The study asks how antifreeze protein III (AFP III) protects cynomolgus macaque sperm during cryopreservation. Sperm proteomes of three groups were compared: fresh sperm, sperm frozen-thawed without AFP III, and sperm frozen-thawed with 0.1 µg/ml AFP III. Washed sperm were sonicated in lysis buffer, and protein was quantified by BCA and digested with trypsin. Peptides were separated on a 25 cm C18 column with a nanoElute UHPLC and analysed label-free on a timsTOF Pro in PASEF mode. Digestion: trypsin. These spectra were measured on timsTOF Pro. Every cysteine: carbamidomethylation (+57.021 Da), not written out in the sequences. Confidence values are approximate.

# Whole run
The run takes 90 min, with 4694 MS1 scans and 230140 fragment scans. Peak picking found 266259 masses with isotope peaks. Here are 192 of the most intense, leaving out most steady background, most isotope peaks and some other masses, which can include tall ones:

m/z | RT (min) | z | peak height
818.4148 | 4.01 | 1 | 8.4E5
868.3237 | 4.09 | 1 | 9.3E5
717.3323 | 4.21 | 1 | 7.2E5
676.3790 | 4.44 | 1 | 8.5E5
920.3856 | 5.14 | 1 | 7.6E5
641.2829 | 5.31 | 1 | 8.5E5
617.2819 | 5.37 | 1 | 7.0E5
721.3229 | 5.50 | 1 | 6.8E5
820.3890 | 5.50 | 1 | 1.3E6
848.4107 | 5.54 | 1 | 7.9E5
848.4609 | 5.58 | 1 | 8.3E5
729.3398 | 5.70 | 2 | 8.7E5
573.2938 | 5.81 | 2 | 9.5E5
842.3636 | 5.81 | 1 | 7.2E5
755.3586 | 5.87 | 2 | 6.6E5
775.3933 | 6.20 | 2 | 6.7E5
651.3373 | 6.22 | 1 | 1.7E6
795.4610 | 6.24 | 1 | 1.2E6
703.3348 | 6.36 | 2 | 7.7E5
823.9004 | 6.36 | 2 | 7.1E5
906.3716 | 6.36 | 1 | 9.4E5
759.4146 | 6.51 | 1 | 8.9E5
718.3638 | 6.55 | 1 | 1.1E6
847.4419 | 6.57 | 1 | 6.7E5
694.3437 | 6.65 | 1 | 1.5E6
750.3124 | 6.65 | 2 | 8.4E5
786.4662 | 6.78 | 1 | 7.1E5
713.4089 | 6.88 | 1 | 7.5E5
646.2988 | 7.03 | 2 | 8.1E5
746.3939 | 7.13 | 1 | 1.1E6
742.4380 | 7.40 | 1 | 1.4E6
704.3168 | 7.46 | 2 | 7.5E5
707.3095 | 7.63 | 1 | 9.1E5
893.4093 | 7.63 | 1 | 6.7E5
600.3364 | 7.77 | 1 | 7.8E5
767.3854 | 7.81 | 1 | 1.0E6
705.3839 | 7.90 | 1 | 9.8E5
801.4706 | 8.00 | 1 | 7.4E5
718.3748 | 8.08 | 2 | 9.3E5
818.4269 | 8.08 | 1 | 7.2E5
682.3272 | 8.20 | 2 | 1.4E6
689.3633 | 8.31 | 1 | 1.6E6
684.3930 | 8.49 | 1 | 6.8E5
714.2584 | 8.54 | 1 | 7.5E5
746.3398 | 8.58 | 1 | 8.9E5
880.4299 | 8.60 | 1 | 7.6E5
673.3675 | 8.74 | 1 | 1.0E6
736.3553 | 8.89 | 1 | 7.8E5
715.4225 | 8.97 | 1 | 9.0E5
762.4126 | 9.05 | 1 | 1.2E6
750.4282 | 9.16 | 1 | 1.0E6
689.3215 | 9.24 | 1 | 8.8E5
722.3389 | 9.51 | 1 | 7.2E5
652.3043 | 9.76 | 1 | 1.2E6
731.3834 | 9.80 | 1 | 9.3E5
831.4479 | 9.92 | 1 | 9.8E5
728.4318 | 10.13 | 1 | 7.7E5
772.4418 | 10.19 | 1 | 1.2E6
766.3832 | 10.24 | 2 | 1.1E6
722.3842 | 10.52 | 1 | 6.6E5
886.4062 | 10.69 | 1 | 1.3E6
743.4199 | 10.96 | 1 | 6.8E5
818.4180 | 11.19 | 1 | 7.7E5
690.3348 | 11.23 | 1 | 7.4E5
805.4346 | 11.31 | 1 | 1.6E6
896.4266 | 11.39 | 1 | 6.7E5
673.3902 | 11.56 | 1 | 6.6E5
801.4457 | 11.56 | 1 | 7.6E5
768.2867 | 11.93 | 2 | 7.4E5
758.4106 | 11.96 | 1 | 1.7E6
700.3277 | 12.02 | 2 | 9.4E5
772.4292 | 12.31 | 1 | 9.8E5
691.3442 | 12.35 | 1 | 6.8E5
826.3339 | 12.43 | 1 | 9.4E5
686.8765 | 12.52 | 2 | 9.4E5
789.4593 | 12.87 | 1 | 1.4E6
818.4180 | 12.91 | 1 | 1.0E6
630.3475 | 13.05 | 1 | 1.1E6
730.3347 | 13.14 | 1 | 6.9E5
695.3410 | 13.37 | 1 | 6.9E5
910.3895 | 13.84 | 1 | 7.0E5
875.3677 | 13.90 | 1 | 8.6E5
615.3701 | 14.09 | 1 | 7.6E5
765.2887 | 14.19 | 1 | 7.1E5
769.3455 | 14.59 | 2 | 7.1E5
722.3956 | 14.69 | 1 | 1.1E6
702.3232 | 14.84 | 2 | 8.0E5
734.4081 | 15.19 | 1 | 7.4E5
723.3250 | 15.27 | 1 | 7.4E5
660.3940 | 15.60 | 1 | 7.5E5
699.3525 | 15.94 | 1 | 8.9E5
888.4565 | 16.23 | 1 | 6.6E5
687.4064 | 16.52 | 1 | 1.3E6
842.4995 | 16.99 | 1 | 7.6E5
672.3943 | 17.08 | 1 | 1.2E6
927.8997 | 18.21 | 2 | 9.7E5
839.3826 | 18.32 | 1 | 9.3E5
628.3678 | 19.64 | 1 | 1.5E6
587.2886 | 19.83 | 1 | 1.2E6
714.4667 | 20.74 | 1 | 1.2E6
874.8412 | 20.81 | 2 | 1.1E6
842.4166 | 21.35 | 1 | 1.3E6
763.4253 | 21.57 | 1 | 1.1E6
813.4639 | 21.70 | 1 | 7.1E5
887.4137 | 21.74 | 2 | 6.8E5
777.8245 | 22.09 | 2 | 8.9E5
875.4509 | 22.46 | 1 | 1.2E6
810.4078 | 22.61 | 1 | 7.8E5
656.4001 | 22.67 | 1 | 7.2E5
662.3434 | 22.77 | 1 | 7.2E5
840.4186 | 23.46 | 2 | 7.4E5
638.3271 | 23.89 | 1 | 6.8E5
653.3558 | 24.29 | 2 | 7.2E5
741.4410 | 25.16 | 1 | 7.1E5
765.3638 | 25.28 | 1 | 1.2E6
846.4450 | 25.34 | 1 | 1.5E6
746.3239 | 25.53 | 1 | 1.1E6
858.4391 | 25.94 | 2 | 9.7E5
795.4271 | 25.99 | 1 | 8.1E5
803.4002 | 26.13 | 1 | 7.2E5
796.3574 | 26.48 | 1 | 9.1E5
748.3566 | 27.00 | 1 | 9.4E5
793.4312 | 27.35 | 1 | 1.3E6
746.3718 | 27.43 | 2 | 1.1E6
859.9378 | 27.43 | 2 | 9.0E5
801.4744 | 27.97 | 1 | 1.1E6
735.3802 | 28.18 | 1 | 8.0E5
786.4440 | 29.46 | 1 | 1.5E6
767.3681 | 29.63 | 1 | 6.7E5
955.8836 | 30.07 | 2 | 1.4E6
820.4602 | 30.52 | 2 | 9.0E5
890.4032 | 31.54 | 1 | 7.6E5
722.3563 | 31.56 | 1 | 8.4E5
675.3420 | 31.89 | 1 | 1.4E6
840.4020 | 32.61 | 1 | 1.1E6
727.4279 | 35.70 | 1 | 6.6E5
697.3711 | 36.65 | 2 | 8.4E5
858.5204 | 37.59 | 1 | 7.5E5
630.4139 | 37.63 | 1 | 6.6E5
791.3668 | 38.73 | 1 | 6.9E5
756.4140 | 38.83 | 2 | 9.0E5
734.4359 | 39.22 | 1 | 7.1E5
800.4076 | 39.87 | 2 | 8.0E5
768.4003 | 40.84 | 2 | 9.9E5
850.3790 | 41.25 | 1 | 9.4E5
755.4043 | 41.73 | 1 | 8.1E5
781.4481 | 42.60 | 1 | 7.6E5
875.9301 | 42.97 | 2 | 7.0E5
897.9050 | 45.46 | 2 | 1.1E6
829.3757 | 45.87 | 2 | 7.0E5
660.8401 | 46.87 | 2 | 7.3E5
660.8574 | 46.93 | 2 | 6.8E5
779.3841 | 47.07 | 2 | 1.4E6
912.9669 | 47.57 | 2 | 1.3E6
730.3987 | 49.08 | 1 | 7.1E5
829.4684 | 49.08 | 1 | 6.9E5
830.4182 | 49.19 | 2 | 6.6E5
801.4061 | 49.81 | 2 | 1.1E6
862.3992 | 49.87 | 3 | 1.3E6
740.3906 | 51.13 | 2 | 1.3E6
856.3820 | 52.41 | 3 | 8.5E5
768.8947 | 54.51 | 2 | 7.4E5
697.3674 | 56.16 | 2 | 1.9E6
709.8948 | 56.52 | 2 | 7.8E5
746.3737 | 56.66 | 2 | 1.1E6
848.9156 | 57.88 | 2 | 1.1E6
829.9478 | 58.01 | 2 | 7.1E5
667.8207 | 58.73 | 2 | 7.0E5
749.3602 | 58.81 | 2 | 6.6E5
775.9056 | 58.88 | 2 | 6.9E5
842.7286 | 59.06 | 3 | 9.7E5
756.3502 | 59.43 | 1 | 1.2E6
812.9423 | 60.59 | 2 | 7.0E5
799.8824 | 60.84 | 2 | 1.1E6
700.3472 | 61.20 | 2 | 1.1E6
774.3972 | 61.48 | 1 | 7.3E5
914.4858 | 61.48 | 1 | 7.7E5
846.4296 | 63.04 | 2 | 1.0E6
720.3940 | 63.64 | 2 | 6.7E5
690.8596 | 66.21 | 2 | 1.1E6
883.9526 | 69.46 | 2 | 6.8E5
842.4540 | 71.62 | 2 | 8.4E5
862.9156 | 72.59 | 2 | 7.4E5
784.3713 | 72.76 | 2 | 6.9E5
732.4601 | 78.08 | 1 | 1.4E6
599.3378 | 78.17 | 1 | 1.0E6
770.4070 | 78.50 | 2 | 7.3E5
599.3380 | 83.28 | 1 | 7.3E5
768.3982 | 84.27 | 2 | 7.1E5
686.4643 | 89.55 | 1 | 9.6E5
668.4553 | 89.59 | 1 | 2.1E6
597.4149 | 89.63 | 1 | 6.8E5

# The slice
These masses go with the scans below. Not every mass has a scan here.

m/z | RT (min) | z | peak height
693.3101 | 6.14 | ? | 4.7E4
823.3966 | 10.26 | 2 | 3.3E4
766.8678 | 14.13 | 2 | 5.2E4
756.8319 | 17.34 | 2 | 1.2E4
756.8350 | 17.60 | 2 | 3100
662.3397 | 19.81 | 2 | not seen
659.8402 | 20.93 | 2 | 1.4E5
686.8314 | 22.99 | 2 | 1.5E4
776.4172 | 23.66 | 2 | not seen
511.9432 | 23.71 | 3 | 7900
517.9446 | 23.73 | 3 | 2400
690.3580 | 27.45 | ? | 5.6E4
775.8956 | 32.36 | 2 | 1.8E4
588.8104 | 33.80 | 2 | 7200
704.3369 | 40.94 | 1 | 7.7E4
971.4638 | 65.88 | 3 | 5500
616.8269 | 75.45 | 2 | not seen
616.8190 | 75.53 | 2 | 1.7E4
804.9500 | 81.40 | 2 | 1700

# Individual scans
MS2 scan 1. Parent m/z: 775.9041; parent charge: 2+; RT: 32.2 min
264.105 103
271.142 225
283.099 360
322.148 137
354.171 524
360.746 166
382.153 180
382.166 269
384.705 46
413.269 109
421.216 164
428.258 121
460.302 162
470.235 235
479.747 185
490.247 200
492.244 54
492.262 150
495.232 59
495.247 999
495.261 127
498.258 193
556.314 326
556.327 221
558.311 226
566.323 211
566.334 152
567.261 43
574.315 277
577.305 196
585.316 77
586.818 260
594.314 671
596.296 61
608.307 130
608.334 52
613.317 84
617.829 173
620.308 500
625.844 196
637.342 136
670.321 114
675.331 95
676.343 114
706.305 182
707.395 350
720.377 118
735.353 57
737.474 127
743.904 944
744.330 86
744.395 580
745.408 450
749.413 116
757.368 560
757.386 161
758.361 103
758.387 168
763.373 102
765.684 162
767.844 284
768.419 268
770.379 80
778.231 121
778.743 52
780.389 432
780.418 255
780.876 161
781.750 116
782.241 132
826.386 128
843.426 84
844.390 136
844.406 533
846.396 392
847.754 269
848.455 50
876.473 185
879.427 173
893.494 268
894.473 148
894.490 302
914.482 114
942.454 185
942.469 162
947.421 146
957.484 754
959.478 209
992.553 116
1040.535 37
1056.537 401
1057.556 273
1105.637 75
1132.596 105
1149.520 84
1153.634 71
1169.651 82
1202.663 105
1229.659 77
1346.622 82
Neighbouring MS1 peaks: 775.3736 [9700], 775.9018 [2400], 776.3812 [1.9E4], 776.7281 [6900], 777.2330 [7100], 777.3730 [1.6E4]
Ions assigned: 283.099 is b3, 322.148 is y2, 354.171 is a4, 382.166 is b4, 413.269 is internal LVIS, 421.216 is y3, 428.258 is y4-CH4SO, 470.235 is y8-H2O++, 492.262 is y4, 495.261 is b5, 556.314 is y5-CH4SO, 566.323 is a6, 577.305 is b6-NH3, 585.316 is y10++, 594.314 is b6, 620.308 is y5, 625.844 is y11-H2O++, 707.395 is b7, 720.377 is y13++, 743.904 is parent-CH4SO++, 757.386 is y6, 826.386 is y7-H2O, 844.406 is y7, 914.482 is b9-NH3, 957.484 is y8, 992.553 is y9-CH4SO, 1056.537 is y9, 1105.637 is y10-CH4SO, 1169.651 is y10, 1229.659 is b12
Top candidate: (-17.03)-QGNVLVISHQAVM(+15.99)R [near certain, 99%]

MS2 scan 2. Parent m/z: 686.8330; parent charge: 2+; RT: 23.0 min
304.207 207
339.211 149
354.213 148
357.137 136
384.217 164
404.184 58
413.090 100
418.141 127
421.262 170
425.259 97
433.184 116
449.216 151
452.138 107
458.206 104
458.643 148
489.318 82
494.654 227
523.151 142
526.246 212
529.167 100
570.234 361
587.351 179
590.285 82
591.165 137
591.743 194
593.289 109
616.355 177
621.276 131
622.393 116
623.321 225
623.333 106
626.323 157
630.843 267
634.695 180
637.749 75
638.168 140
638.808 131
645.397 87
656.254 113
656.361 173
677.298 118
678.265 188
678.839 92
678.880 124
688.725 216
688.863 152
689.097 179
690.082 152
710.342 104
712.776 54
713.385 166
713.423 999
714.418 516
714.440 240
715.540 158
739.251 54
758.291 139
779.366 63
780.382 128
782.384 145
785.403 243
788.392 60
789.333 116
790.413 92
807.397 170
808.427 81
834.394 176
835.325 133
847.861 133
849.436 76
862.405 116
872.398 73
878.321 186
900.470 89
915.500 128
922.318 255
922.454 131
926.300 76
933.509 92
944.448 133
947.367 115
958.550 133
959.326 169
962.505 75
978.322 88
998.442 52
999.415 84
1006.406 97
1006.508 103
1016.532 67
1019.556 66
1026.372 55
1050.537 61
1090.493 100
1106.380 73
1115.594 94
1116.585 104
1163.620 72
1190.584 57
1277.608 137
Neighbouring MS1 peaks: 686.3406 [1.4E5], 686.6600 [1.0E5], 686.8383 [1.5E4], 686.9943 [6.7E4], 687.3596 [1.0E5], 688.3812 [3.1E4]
Ions assigned: 449.216 is y4, 623.321 is b6, 807.397 is y8, 944.448 is y9
Top candidate: VLSEHGFGPITTD [toss-up, 50%]; else something unlisted [toss-up, 50%]

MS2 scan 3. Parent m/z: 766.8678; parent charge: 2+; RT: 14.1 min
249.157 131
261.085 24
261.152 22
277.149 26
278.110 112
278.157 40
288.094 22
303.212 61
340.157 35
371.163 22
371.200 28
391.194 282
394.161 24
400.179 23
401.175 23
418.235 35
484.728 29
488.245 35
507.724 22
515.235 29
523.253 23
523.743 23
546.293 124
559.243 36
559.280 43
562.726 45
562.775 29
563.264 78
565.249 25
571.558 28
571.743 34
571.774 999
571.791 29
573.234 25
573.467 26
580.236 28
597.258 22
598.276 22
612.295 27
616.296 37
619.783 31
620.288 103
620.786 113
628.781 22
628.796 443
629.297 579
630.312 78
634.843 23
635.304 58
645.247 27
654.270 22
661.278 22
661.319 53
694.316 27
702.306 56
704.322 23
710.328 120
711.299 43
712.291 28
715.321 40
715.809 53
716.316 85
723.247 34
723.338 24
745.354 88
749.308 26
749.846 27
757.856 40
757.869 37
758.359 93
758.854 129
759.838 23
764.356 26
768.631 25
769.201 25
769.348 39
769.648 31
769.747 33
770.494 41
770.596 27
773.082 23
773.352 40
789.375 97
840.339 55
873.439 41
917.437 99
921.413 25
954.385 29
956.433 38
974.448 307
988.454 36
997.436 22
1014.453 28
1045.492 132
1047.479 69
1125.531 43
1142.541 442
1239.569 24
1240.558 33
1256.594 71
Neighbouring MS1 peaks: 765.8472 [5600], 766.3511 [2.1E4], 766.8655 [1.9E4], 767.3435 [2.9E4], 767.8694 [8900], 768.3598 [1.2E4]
Ions assigned: 249.157 is a2, 277.149 is b2, 278.110 is internal YN, 303.212 is y2, 340.157 is internal NPAG, 391.194 is b3, 418.235 is y3, 488.245 is b4, 523.253 is y9++, 546.293 is y4, 559.280 is b5, 562.775 is y10-H2O++, 563.264 is y10-NH3++, 571.774 is y10++, 597.258 is internal PAGQQD, 616.296 is b6, 619.783 is y11-H2O++, 620.288 is y11-NH3++, 620.786 is y11-NH3++ isotope, 628.796 is y11++, 629.297 is y11++ isotope, 661.319 is y5, 710.328 is y12++, 757.869 is parent-H2O++, 758.359 is parent-NH3++, 789.375 is y6, 917.437 is y7, 956.433 is y8-H2O, 974.448 is y8, 1045.492 is y9, 1142.541 is y10, 1239.569 is y11-NH3, 1256.594 is y11
Top candidate: LYNPAGQQDQDRK [near certain, 99%]

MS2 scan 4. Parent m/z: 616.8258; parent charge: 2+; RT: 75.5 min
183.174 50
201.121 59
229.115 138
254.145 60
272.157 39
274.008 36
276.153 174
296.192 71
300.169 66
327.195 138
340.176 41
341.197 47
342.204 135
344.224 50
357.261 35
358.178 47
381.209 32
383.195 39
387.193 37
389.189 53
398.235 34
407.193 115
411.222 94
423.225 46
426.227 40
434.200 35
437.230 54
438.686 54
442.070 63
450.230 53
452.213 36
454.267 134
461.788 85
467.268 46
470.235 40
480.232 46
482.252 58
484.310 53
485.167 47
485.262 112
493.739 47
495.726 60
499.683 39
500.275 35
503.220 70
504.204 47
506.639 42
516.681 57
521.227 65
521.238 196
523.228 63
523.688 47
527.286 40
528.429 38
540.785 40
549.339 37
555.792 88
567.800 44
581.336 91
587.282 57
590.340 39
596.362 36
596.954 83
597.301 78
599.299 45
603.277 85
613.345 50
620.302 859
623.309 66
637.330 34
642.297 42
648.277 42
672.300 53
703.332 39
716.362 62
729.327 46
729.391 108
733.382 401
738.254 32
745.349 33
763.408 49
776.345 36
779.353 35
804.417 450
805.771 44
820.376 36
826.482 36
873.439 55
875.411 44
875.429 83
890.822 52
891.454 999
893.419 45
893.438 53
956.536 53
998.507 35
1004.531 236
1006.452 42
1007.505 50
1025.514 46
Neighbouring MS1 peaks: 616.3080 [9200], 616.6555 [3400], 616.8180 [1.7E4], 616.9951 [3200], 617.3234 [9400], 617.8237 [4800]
Ions assigned: 201.121 is a2, 229.115 is b2, 272.157 is internal LSA, 276.153 is y2, 342.204 is b3, 389.189 is y3-H2O, 398.235 is internal ALVN, 407.193 is y3, 411.222 is b4-H2O, 437.230 is y8-H2O++, 482.252 is b5-H2O, 500.275 is b5, 503.220 is y4-H2O, 504.204 is y4-NH3, 521.238 is y4, 603.277 is y5-NH3, 613.345 is b6, 620.302 is y5, 716.362 is y6-NH3, 733.382 is y6, 804.417 is y7, 826.482 is b8, 873.439 is y8-H2O, 891.454 is y8, 1004.531 is y9
Top candidate: DLLSALVNMEK [near certain, 99%]

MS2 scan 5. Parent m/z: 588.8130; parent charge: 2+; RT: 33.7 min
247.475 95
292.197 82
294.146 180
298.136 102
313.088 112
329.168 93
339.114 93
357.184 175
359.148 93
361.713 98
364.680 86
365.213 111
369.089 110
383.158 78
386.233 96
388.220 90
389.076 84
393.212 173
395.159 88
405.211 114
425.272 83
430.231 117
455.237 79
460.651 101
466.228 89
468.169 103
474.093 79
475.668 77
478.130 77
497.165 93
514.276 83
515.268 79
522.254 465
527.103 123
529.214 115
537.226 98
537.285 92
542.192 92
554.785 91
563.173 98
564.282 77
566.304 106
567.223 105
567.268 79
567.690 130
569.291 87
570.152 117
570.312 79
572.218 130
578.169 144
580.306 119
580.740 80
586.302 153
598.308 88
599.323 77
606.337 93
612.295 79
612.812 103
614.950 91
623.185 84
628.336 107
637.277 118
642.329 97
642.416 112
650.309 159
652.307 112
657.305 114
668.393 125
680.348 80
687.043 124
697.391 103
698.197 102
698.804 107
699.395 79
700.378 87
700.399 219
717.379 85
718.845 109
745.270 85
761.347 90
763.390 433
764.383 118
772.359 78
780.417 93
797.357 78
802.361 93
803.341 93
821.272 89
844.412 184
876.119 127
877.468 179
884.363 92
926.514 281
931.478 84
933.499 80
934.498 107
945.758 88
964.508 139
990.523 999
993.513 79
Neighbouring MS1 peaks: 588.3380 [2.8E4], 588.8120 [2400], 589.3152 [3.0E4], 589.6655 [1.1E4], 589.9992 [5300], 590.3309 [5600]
Ions assigned: 294.146 is y2, 393.212 is y3, 430.231 is y7-NH3++, 522.254 is y4, 580.306 is parent-NH3++, 650.309 is y5, 699.395 is y6-CH4SO, 763.390 is y6, 933.499 is y8, 990.523 is y9
Top candidate: SVGGLLQEVM(+15.99)K [near certain, 99%]

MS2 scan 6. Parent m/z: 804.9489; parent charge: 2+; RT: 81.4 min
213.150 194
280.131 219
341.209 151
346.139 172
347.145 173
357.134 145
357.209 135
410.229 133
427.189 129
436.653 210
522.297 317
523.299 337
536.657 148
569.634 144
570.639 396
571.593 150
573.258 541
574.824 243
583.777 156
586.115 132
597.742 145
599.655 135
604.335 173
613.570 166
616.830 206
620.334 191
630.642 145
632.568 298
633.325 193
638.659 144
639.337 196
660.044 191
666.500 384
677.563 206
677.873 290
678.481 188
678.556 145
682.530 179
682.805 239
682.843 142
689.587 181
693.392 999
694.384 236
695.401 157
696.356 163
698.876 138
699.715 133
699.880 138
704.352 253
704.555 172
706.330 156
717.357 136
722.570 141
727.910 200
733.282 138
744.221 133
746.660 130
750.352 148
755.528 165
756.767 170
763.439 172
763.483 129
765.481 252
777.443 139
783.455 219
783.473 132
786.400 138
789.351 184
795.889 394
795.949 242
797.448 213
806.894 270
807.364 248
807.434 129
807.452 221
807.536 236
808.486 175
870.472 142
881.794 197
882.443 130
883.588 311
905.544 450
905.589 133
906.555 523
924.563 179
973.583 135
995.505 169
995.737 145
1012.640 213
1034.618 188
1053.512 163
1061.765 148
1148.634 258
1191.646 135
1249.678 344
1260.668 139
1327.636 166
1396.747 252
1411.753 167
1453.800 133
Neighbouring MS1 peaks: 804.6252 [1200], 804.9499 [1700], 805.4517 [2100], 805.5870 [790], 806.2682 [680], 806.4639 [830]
Ions assigned: 522.297 is y4, 574.824 is y9++, 616.830 is y10-NH3++, 693.392 is y5, 698.876 is y11++, 704.352 is b6, 786.400 is b7-NH3, 795.949 is parent-H2O++, 905.544 is y7, 1148.634 is y9, 1249.678 is y10, 1396.747 is y11
Top candidate: LVFTDQVLK(+43.01)FLSR [very likely, 90%]

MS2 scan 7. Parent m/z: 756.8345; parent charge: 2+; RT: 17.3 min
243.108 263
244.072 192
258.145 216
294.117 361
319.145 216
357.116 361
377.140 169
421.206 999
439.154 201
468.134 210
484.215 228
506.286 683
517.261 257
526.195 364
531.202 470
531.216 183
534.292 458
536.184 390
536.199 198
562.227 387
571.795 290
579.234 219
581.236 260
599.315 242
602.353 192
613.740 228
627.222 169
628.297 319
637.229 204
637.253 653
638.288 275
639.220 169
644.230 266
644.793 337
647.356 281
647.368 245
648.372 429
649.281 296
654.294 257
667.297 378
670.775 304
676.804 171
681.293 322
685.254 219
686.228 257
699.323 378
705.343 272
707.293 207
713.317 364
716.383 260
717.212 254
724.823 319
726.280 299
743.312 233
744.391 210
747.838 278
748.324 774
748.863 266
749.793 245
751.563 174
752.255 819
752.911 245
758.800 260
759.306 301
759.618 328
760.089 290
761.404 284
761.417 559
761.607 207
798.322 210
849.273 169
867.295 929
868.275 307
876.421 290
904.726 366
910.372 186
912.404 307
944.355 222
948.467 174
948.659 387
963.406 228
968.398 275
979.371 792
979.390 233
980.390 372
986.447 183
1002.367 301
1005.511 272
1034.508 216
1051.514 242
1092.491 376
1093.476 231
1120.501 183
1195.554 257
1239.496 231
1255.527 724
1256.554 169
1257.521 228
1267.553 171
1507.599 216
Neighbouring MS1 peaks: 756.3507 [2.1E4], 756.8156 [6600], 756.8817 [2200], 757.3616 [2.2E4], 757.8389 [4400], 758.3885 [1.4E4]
Ions assigned: 258.145 is b2, 319.145 is y2, 421.206 is b3, 517.261 is b4-NH3, 534.292 is b4, 536.199 is y4, 637.229 is y5, 647.368 is b5, 744.391 is b6-NH3, 747.838 is parent-H2O++, 748.324 is parent-NH3++, 752.255 is y6, 761.417 is b6, 849.273 is y7-NH3, 979.390 is y8, 1034.508 is b9, 1092.491 is y9, 1255.527 is y10
Top candidate: KEYILNDTGCHY [near certain, 99%]

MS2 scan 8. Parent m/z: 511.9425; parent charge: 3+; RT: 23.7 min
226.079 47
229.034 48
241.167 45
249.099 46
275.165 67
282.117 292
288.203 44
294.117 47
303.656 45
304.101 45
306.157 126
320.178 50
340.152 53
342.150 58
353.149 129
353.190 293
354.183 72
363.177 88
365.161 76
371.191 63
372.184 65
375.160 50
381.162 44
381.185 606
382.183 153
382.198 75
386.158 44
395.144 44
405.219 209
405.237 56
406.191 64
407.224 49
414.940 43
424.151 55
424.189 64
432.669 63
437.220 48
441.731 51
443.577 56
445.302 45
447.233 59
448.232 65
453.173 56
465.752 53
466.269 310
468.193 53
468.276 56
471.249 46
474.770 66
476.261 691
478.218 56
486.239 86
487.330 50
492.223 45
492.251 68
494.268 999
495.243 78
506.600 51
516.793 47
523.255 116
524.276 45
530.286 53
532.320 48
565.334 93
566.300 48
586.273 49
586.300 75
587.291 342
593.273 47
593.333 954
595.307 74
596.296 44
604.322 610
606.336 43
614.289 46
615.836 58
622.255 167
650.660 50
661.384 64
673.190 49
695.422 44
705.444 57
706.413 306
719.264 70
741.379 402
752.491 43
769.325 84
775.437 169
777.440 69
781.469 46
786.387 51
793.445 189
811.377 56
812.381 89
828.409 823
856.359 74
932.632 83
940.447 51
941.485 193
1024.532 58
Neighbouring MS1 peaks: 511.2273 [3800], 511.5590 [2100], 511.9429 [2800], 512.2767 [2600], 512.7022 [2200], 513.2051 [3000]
Ions assigned: -
Top candidate: not identified

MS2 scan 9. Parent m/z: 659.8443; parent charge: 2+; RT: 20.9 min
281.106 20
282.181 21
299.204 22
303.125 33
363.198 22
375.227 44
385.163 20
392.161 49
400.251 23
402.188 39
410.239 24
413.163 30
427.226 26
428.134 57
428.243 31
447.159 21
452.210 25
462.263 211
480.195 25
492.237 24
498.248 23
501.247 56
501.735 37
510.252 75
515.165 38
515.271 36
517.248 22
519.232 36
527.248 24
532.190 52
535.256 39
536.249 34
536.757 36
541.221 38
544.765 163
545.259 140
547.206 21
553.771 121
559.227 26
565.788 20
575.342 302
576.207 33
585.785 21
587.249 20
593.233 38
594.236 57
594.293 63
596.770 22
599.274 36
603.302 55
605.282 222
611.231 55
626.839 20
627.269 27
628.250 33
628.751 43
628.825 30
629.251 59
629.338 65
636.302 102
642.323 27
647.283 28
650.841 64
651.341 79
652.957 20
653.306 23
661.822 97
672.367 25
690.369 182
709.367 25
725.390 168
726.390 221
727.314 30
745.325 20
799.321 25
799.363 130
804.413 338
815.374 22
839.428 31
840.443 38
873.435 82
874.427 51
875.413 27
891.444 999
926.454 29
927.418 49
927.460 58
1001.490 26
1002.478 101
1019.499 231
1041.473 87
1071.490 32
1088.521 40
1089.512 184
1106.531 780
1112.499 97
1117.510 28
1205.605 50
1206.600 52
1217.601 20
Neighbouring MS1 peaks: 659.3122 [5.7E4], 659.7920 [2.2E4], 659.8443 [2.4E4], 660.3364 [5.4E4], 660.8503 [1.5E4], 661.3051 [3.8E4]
Ions assigned: 282.181 is b3-H2O, 303.125 is internal SQS, 375.227 is y3, 400.251 is a4, 410.239 is b4-H2O, 428.243 is b4, 462.263 is y4, 498.248 is b5-NH3, 501.247 is y9-H2O++, 501.735 is y9-NH3++, 510.252 is y9++, 515.271 is b5, 544.765 is y10-H2O++, 545.259 is y10-NH3++, 553.771 is y10++, 575.342 is y5, 594.293 is y11-H2O++, 603.302 is y11++, 650.841 is parent-H2O++, 651.341 is parent-NH3++, 672.367 is y6-H2O, 690.369 is y6, 727.314 is b7-NH3, 804.413 is y7, 839.428 is b8-H2O, 873.435 is y8-H2O, 874.427 is y8-NH3, 891.444 is y8, 926.454 is b9-H2O, 927.418 is b9-NH3, 1001.490 is y9-H2O, 1002.478 is y9-NH3, 1019.499 is y9, 1088.521 is y10-H2O, 1089.512 is y10-NH3, 1106.531 is y10, 1205.605 is y11, 1206.600 is y11 isotope
Top candidate: LVSQSNDLSSLR [near certain, 99%]

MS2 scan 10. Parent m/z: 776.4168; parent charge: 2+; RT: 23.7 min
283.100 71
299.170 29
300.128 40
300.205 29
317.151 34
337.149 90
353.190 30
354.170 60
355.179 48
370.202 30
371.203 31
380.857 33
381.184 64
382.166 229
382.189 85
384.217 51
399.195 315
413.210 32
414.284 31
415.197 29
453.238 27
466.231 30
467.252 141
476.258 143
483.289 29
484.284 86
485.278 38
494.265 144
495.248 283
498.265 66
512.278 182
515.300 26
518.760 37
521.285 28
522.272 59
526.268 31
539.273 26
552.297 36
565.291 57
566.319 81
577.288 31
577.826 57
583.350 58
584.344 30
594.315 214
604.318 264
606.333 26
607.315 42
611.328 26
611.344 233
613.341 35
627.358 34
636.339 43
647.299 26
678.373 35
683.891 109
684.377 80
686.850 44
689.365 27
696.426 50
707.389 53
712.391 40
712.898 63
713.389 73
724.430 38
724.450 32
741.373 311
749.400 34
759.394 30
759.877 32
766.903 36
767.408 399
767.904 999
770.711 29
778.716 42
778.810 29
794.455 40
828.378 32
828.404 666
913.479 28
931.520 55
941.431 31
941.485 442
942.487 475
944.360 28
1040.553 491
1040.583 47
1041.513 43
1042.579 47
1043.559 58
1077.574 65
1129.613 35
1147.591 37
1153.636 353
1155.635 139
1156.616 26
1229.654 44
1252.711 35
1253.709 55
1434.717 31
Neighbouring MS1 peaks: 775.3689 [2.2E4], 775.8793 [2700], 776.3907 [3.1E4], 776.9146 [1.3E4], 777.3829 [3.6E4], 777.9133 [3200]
Ions assigned: 283.100 is b3-NH3, 299.170 is internal QAV, 300.128 is b3, 371.203 is a4, 381.184 is b4-H2O, 382.166 is b4-NH3, 384.217 is internal GNVL, 399.195 is b4, 476.258 is y4, 484.284 is a5, 494.265 is b5-H2O, 495.248 is b5-NH3, 512.278 is b5, 583.350 is a6, 594.315 is b6-NH3, 604.318 is y5, 611.344 is b6, 683.891 is y12++, 689.365 is b13++, 707.389 is b7-NH3, 712.391 is y13++, 712.898 is y13++ isotope, 724.430 is b7, 741.373 is y6, 767.408 is parent-H2O++, 767.904 is parent-NH3++, 828.404 is y7, 941.485 is y8, 942.487 is y8 isotope, 1040.553 is y9, 1129.613 is b11-H2O, 1147.591 is b11, 1153.636 is y10, 1229.654 is b12-NH3, 1252.711 is y11
Top candidate: QGNVLVISHQAVMR [near certain, 99%]

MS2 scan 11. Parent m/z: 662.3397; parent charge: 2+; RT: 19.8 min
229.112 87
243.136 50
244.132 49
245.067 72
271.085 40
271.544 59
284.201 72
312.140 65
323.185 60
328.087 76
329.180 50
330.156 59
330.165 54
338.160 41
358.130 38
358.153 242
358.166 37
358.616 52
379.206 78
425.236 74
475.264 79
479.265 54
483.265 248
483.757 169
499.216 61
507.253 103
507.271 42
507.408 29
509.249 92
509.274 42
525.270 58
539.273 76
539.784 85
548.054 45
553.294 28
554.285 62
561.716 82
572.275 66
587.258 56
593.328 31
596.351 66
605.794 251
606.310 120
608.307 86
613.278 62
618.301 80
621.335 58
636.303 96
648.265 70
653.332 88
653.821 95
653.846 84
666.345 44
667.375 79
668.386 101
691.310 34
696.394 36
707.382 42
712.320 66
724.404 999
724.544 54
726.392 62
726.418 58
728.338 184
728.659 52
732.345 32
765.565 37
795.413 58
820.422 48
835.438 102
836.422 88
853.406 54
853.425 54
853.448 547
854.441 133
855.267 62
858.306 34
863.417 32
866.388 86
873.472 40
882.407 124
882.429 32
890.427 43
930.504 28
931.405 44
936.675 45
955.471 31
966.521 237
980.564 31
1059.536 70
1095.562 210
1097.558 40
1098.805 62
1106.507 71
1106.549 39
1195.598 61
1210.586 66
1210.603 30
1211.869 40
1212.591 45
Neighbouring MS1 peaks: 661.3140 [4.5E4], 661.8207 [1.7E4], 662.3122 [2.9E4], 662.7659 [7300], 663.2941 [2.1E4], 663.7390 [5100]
Ions assigned: 329.180 is y3-NH3, 330.165 is a3, 358.166 is b3, 379.206 is internal LHQ, 475.264 is y9-NH3++, 483.265 is y4, 539.784 is y10-NH3++, 596.351 is y5, 605.794 is y11++, 653.332 is parent-H2O++, 653.846 is parent-NH3++, 667.375 is y6, 707.382 is y7-NH3, 724.404 is y7, 728.338 is b7, 835.438 is y8-H2O, 836.422 is y8-NH3, 853.448 is y8, 966.521 is y9, 1095.562 is y10, 1106.549 is b10, 1210.603 is y11
Top candidate: LDELEGALHQAK [near certain, 99%]

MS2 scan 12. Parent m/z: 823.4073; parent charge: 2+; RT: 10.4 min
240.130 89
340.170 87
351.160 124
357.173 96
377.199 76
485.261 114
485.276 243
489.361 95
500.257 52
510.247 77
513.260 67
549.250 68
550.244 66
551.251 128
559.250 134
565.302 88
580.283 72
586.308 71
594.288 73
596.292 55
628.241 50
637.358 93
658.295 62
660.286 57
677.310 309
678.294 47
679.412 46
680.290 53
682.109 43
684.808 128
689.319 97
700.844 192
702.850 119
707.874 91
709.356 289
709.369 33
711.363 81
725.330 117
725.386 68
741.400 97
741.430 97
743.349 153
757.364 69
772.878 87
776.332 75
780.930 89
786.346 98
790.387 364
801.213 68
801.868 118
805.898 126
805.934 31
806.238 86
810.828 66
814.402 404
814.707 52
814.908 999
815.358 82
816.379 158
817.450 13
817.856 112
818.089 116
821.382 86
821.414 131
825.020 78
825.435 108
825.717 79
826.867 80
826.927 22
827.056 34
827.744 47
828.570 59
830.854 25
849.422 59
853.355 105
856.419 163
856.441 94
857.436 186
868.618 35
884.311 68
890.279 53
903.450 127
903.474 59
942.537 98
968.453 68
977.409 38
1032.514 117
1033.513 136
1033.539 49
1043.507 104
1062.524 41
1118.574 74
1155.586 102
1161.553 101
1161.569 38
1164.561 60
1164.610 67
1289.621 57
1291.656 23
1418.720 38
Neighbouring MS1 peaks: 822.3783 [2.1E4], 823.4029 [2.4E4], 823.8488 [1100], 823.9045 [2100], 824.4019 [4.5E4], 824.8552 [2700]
Ions assigned: 357.173 is b3, 377.199 is y3, 485.261 is b8++, 485.276 is b4, 549.250 is y5, 596.292 is b5-H2O, 660.286 is y6-NH3, 677.310 is y6, 700.844 is y12-NH3++, 709.356 is y12++, 725.330 is b6-H2O, 743.349 is b6, 790.387 is y7, 814.402 is parent-H2O++, 814.908 is parent-NH3++, 856.441 is b7, 903.474 is y8, 1032.514 is y9, 1033.513 is y9 isotope, 1161.569 is y10
Top candidate: EVQKEEILQGDETK [near certain, 99%]

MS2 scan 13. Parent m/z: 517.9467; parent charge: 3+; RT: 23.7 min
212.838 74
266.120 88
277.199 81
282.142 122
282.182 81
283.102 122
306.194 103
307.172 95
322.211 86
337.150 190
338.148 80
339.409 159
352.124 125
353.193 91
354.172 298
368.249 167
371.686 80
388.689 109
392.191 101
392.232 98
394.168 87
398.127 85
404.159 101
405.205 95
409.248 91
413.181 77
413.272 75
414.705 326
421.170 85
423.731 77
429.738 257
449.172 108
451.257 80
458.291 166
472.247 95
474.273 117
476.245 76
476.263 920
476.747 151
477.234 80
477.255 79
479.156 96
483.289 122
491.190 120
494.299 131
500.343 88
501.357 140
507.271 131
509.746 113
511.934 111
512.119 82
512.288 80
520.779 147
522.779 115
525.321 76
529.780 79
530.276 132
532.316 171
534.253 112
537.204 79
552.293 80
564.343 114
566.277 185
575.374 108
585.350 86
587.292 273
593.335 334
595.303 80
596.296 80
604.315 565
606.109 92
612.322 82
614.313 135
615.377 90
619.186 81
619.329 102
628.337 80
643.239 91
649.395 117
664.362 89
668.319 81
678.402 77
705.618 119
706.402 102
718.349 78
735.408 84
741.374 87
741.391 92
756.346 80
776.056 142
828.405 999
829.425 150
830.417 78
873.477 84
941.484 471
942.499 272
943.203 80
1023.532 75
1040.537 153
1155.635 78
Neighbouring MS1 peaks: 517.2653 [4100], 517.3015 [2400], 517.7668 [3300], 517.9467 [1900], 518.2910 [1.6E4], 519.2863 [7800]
The same neutral mass as scan 10, in a different charge state and at about the same time. Recurring here: scan 10's y4, y5, y6, y7, y8 and y9.
Ions assigned: 283.102 is b3-NH3, 413.272 is internal LVIS, 414.705 is y7++, 476.263 is y4, 511.934 is parent-H2O+++, 520.779 is y9++, 529.780 is b10-H2O++, 530.276 is b10-NH3++, 587.292 is y5-NH3, 593.335 is b6-H2O, 604.315 is y5, 706.402 is b7-H2O, 741.374 is y6, 828.405 is y7, 941.484 is y8, 1023.532 is y9-NH3, 1040.537 is y9
Top candidate: QGNVLVISHQAVMR [very likely, 90%]

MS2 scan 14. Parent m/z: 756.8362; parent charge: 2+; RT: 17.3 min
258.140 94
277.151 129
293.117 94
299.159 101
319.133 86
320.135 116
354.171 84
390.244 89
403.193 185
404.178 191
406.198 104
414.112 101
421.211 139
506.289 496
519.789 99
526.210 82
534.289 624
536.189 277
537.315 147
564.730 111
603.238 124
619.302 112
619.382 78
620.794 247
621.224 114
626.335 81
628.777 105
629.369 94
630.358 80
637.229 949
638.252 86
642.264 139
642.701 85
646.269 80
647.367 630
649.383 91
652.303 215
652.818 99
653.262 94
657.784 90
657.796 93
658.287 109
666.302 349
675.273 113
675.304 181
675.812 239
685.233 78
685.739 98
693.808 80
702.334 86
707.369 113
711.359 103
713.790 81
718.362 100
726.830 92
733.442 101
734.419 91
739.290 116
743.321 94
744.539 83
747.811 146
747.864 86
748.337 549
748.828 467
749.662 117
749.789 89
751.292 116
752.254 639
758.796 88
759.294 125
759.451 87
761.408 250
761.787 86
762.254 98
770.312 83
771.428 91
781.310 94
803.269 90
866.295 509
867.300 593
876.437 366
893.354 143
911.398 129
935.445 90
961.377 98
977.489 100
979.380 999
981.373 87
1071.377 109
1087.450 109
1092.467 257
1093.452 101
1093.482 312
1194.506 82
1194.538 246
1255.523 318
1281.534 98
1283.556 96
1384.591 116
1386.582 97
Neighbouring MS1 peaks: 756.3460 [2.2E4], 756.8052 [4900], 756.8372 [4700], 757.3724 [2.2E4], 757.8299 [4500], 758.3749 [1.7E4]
Same precursor as scan 7 and at about the same time. Recurring here: scan 7's b5, b6, y4, y5, y6, y8, y9 and y10.
Ions assigned: 258.140 is b2, 277.151 is internal YI, 319.133 is y2, 403.193 is b3-H2O, 404.178 is b3-NH3, 421.211 is b3, 506.289 is a4, 534.289 is b4, 536.189 is y4, 629.369 is b5-H2O, 630.358 is b5-NH3, 637.229 is y5, 647.367 is b5, 657.796 is b11-NH3++, 666.302 is b11++, 748.337 is parent-NH3++, 752.254 is y6, 761.408 is b6, 866.295 is y7, 876.437 is b7, 961.377 is y8-H2O, 977.489 is b8, 979.380 is y8, 1092.467 is y9, 1194.538 is b10, 1255.523 is y10, 1384.591 is y11
Top candidate: KEYILNDTGCHY [near certain, 99%]

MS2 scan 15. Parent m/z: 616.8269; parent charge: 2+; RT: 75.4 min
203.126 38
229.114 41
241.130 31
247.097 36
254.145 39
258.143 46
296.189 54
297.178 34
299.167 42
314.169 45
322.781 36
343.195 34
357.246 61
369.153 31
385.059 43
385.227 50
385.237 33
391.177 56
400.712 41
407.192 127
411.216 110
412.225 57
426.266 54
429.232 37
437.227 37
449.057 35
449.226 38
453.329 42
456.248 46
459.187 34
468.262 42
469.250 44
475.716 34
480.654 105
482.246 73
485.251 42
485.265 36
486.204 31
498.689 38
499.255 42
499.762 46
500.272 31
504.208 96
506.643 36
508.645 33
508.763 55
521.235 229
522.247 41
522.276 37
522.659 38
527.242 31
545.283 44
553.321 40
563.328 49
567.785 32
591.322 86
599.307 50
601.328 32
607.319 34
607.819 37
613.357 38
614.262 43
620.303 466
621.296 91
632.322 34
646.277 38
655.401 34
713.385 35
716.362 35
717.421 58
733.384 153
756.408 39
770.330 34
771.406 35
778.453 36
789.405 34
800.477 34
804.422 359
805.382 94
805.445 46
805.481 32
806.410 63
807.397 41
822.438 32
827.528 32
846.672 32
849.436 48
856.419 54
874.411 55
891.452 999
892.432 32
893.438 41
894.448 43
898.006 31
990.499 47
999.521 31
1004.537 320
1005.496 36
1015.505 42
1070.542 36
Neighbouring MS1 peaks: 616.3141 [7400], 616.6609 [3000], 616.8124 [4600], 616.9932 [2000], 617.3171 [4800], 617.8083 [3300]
The same precursor as scan 4 and at about the same time. The peaks in common include that scan's b6, y3, y4, y5, y6, y7, y8 and y9.
Ions assigned: 229.114 is b2, 258.143 is y2-H2O, 407.192 is y3, 411.216 is b4-H2O, 429.232 is b4, 437.227 is y8-H2O++, 500.272 is b5, 504.208 is y4-NH3, 521.235 is y4, 607.819 is parent-H2O++, 613.357 is b6, 620.303 is y5, 716.362 is y6-NH3, 733.384 is y6, 804.422 is y7, 891.452 is y8, 1004.537 is y9
Top candidate: DLLSALVNMEK [near certain, 99%]

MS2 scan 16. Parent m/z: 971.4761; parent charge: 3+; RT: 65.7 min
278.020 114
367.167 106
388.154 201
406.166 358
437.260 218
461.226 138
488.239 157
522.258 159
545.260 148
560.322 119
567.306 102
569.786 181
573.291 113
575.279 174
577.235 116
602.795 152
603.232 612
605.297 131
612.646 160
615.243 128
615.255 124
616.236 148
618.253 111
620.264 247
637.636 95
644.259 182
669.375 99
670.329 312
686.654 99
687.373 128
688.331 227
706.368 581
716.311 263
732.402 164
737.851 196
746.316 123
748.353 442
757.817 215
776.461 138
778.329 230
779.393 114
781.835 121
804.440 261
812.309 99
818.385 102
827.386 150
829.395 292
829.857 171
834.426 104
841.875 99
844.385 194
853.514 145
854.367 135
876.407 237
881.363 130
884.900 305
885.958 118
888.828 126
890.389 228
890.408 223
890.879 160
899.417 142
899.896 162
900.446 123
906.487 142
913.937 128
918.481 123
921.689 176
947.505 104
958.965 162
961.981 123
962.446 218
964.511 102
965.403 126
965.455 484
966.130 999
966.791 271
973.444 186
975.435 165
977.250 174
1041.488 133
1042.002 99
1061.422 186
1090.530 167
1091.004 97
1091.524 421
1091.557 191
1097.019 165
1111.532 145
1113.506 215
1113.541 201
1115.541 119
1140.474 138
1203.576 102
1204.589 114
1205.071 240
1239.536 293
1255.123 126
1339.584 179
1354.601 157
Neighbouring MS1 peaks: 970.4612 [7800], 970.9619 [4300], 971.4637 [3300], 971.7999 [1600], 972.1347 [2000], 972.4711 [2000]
Ions assigned: -
Top candidate: unassigned

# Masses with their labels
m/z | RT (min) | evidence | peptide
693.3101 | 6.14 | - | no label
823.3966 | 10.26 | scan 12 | EVQKEEILQGDETK
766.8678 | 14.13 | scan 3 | LYNPAGQQDQDRK
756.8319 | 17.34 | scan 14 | KEYILNDTGCHY
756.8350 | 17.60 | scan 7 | KEYILNDTGCHY
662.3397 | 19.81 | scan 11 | LDELEGALHQAK
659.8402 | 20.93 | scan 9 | LVSQSNDLSSLR
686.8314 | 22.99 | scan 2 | VLSEHGFGPITTD (uncertain)
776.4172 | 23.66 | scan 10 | QGNVLVISHQAVMR
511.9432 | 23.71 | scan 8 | no label
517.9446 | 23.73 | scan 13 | QGNVLVISHQAVMR
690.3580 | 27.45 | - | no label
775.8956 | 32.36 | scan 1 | (-17.03)-QGNVLVISHQAVM(+15.99)R
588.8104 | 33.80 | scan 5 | SVGGLLQEVM(+15.99)K
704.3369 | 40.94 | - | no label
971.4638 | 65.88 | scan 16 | no label
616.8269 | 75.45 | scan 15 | DLLSALVNMEK
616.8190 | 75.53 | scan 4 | DLLSALVNMEK
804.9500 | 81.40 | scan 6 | LVFTDQVLK(+43.01)FLSR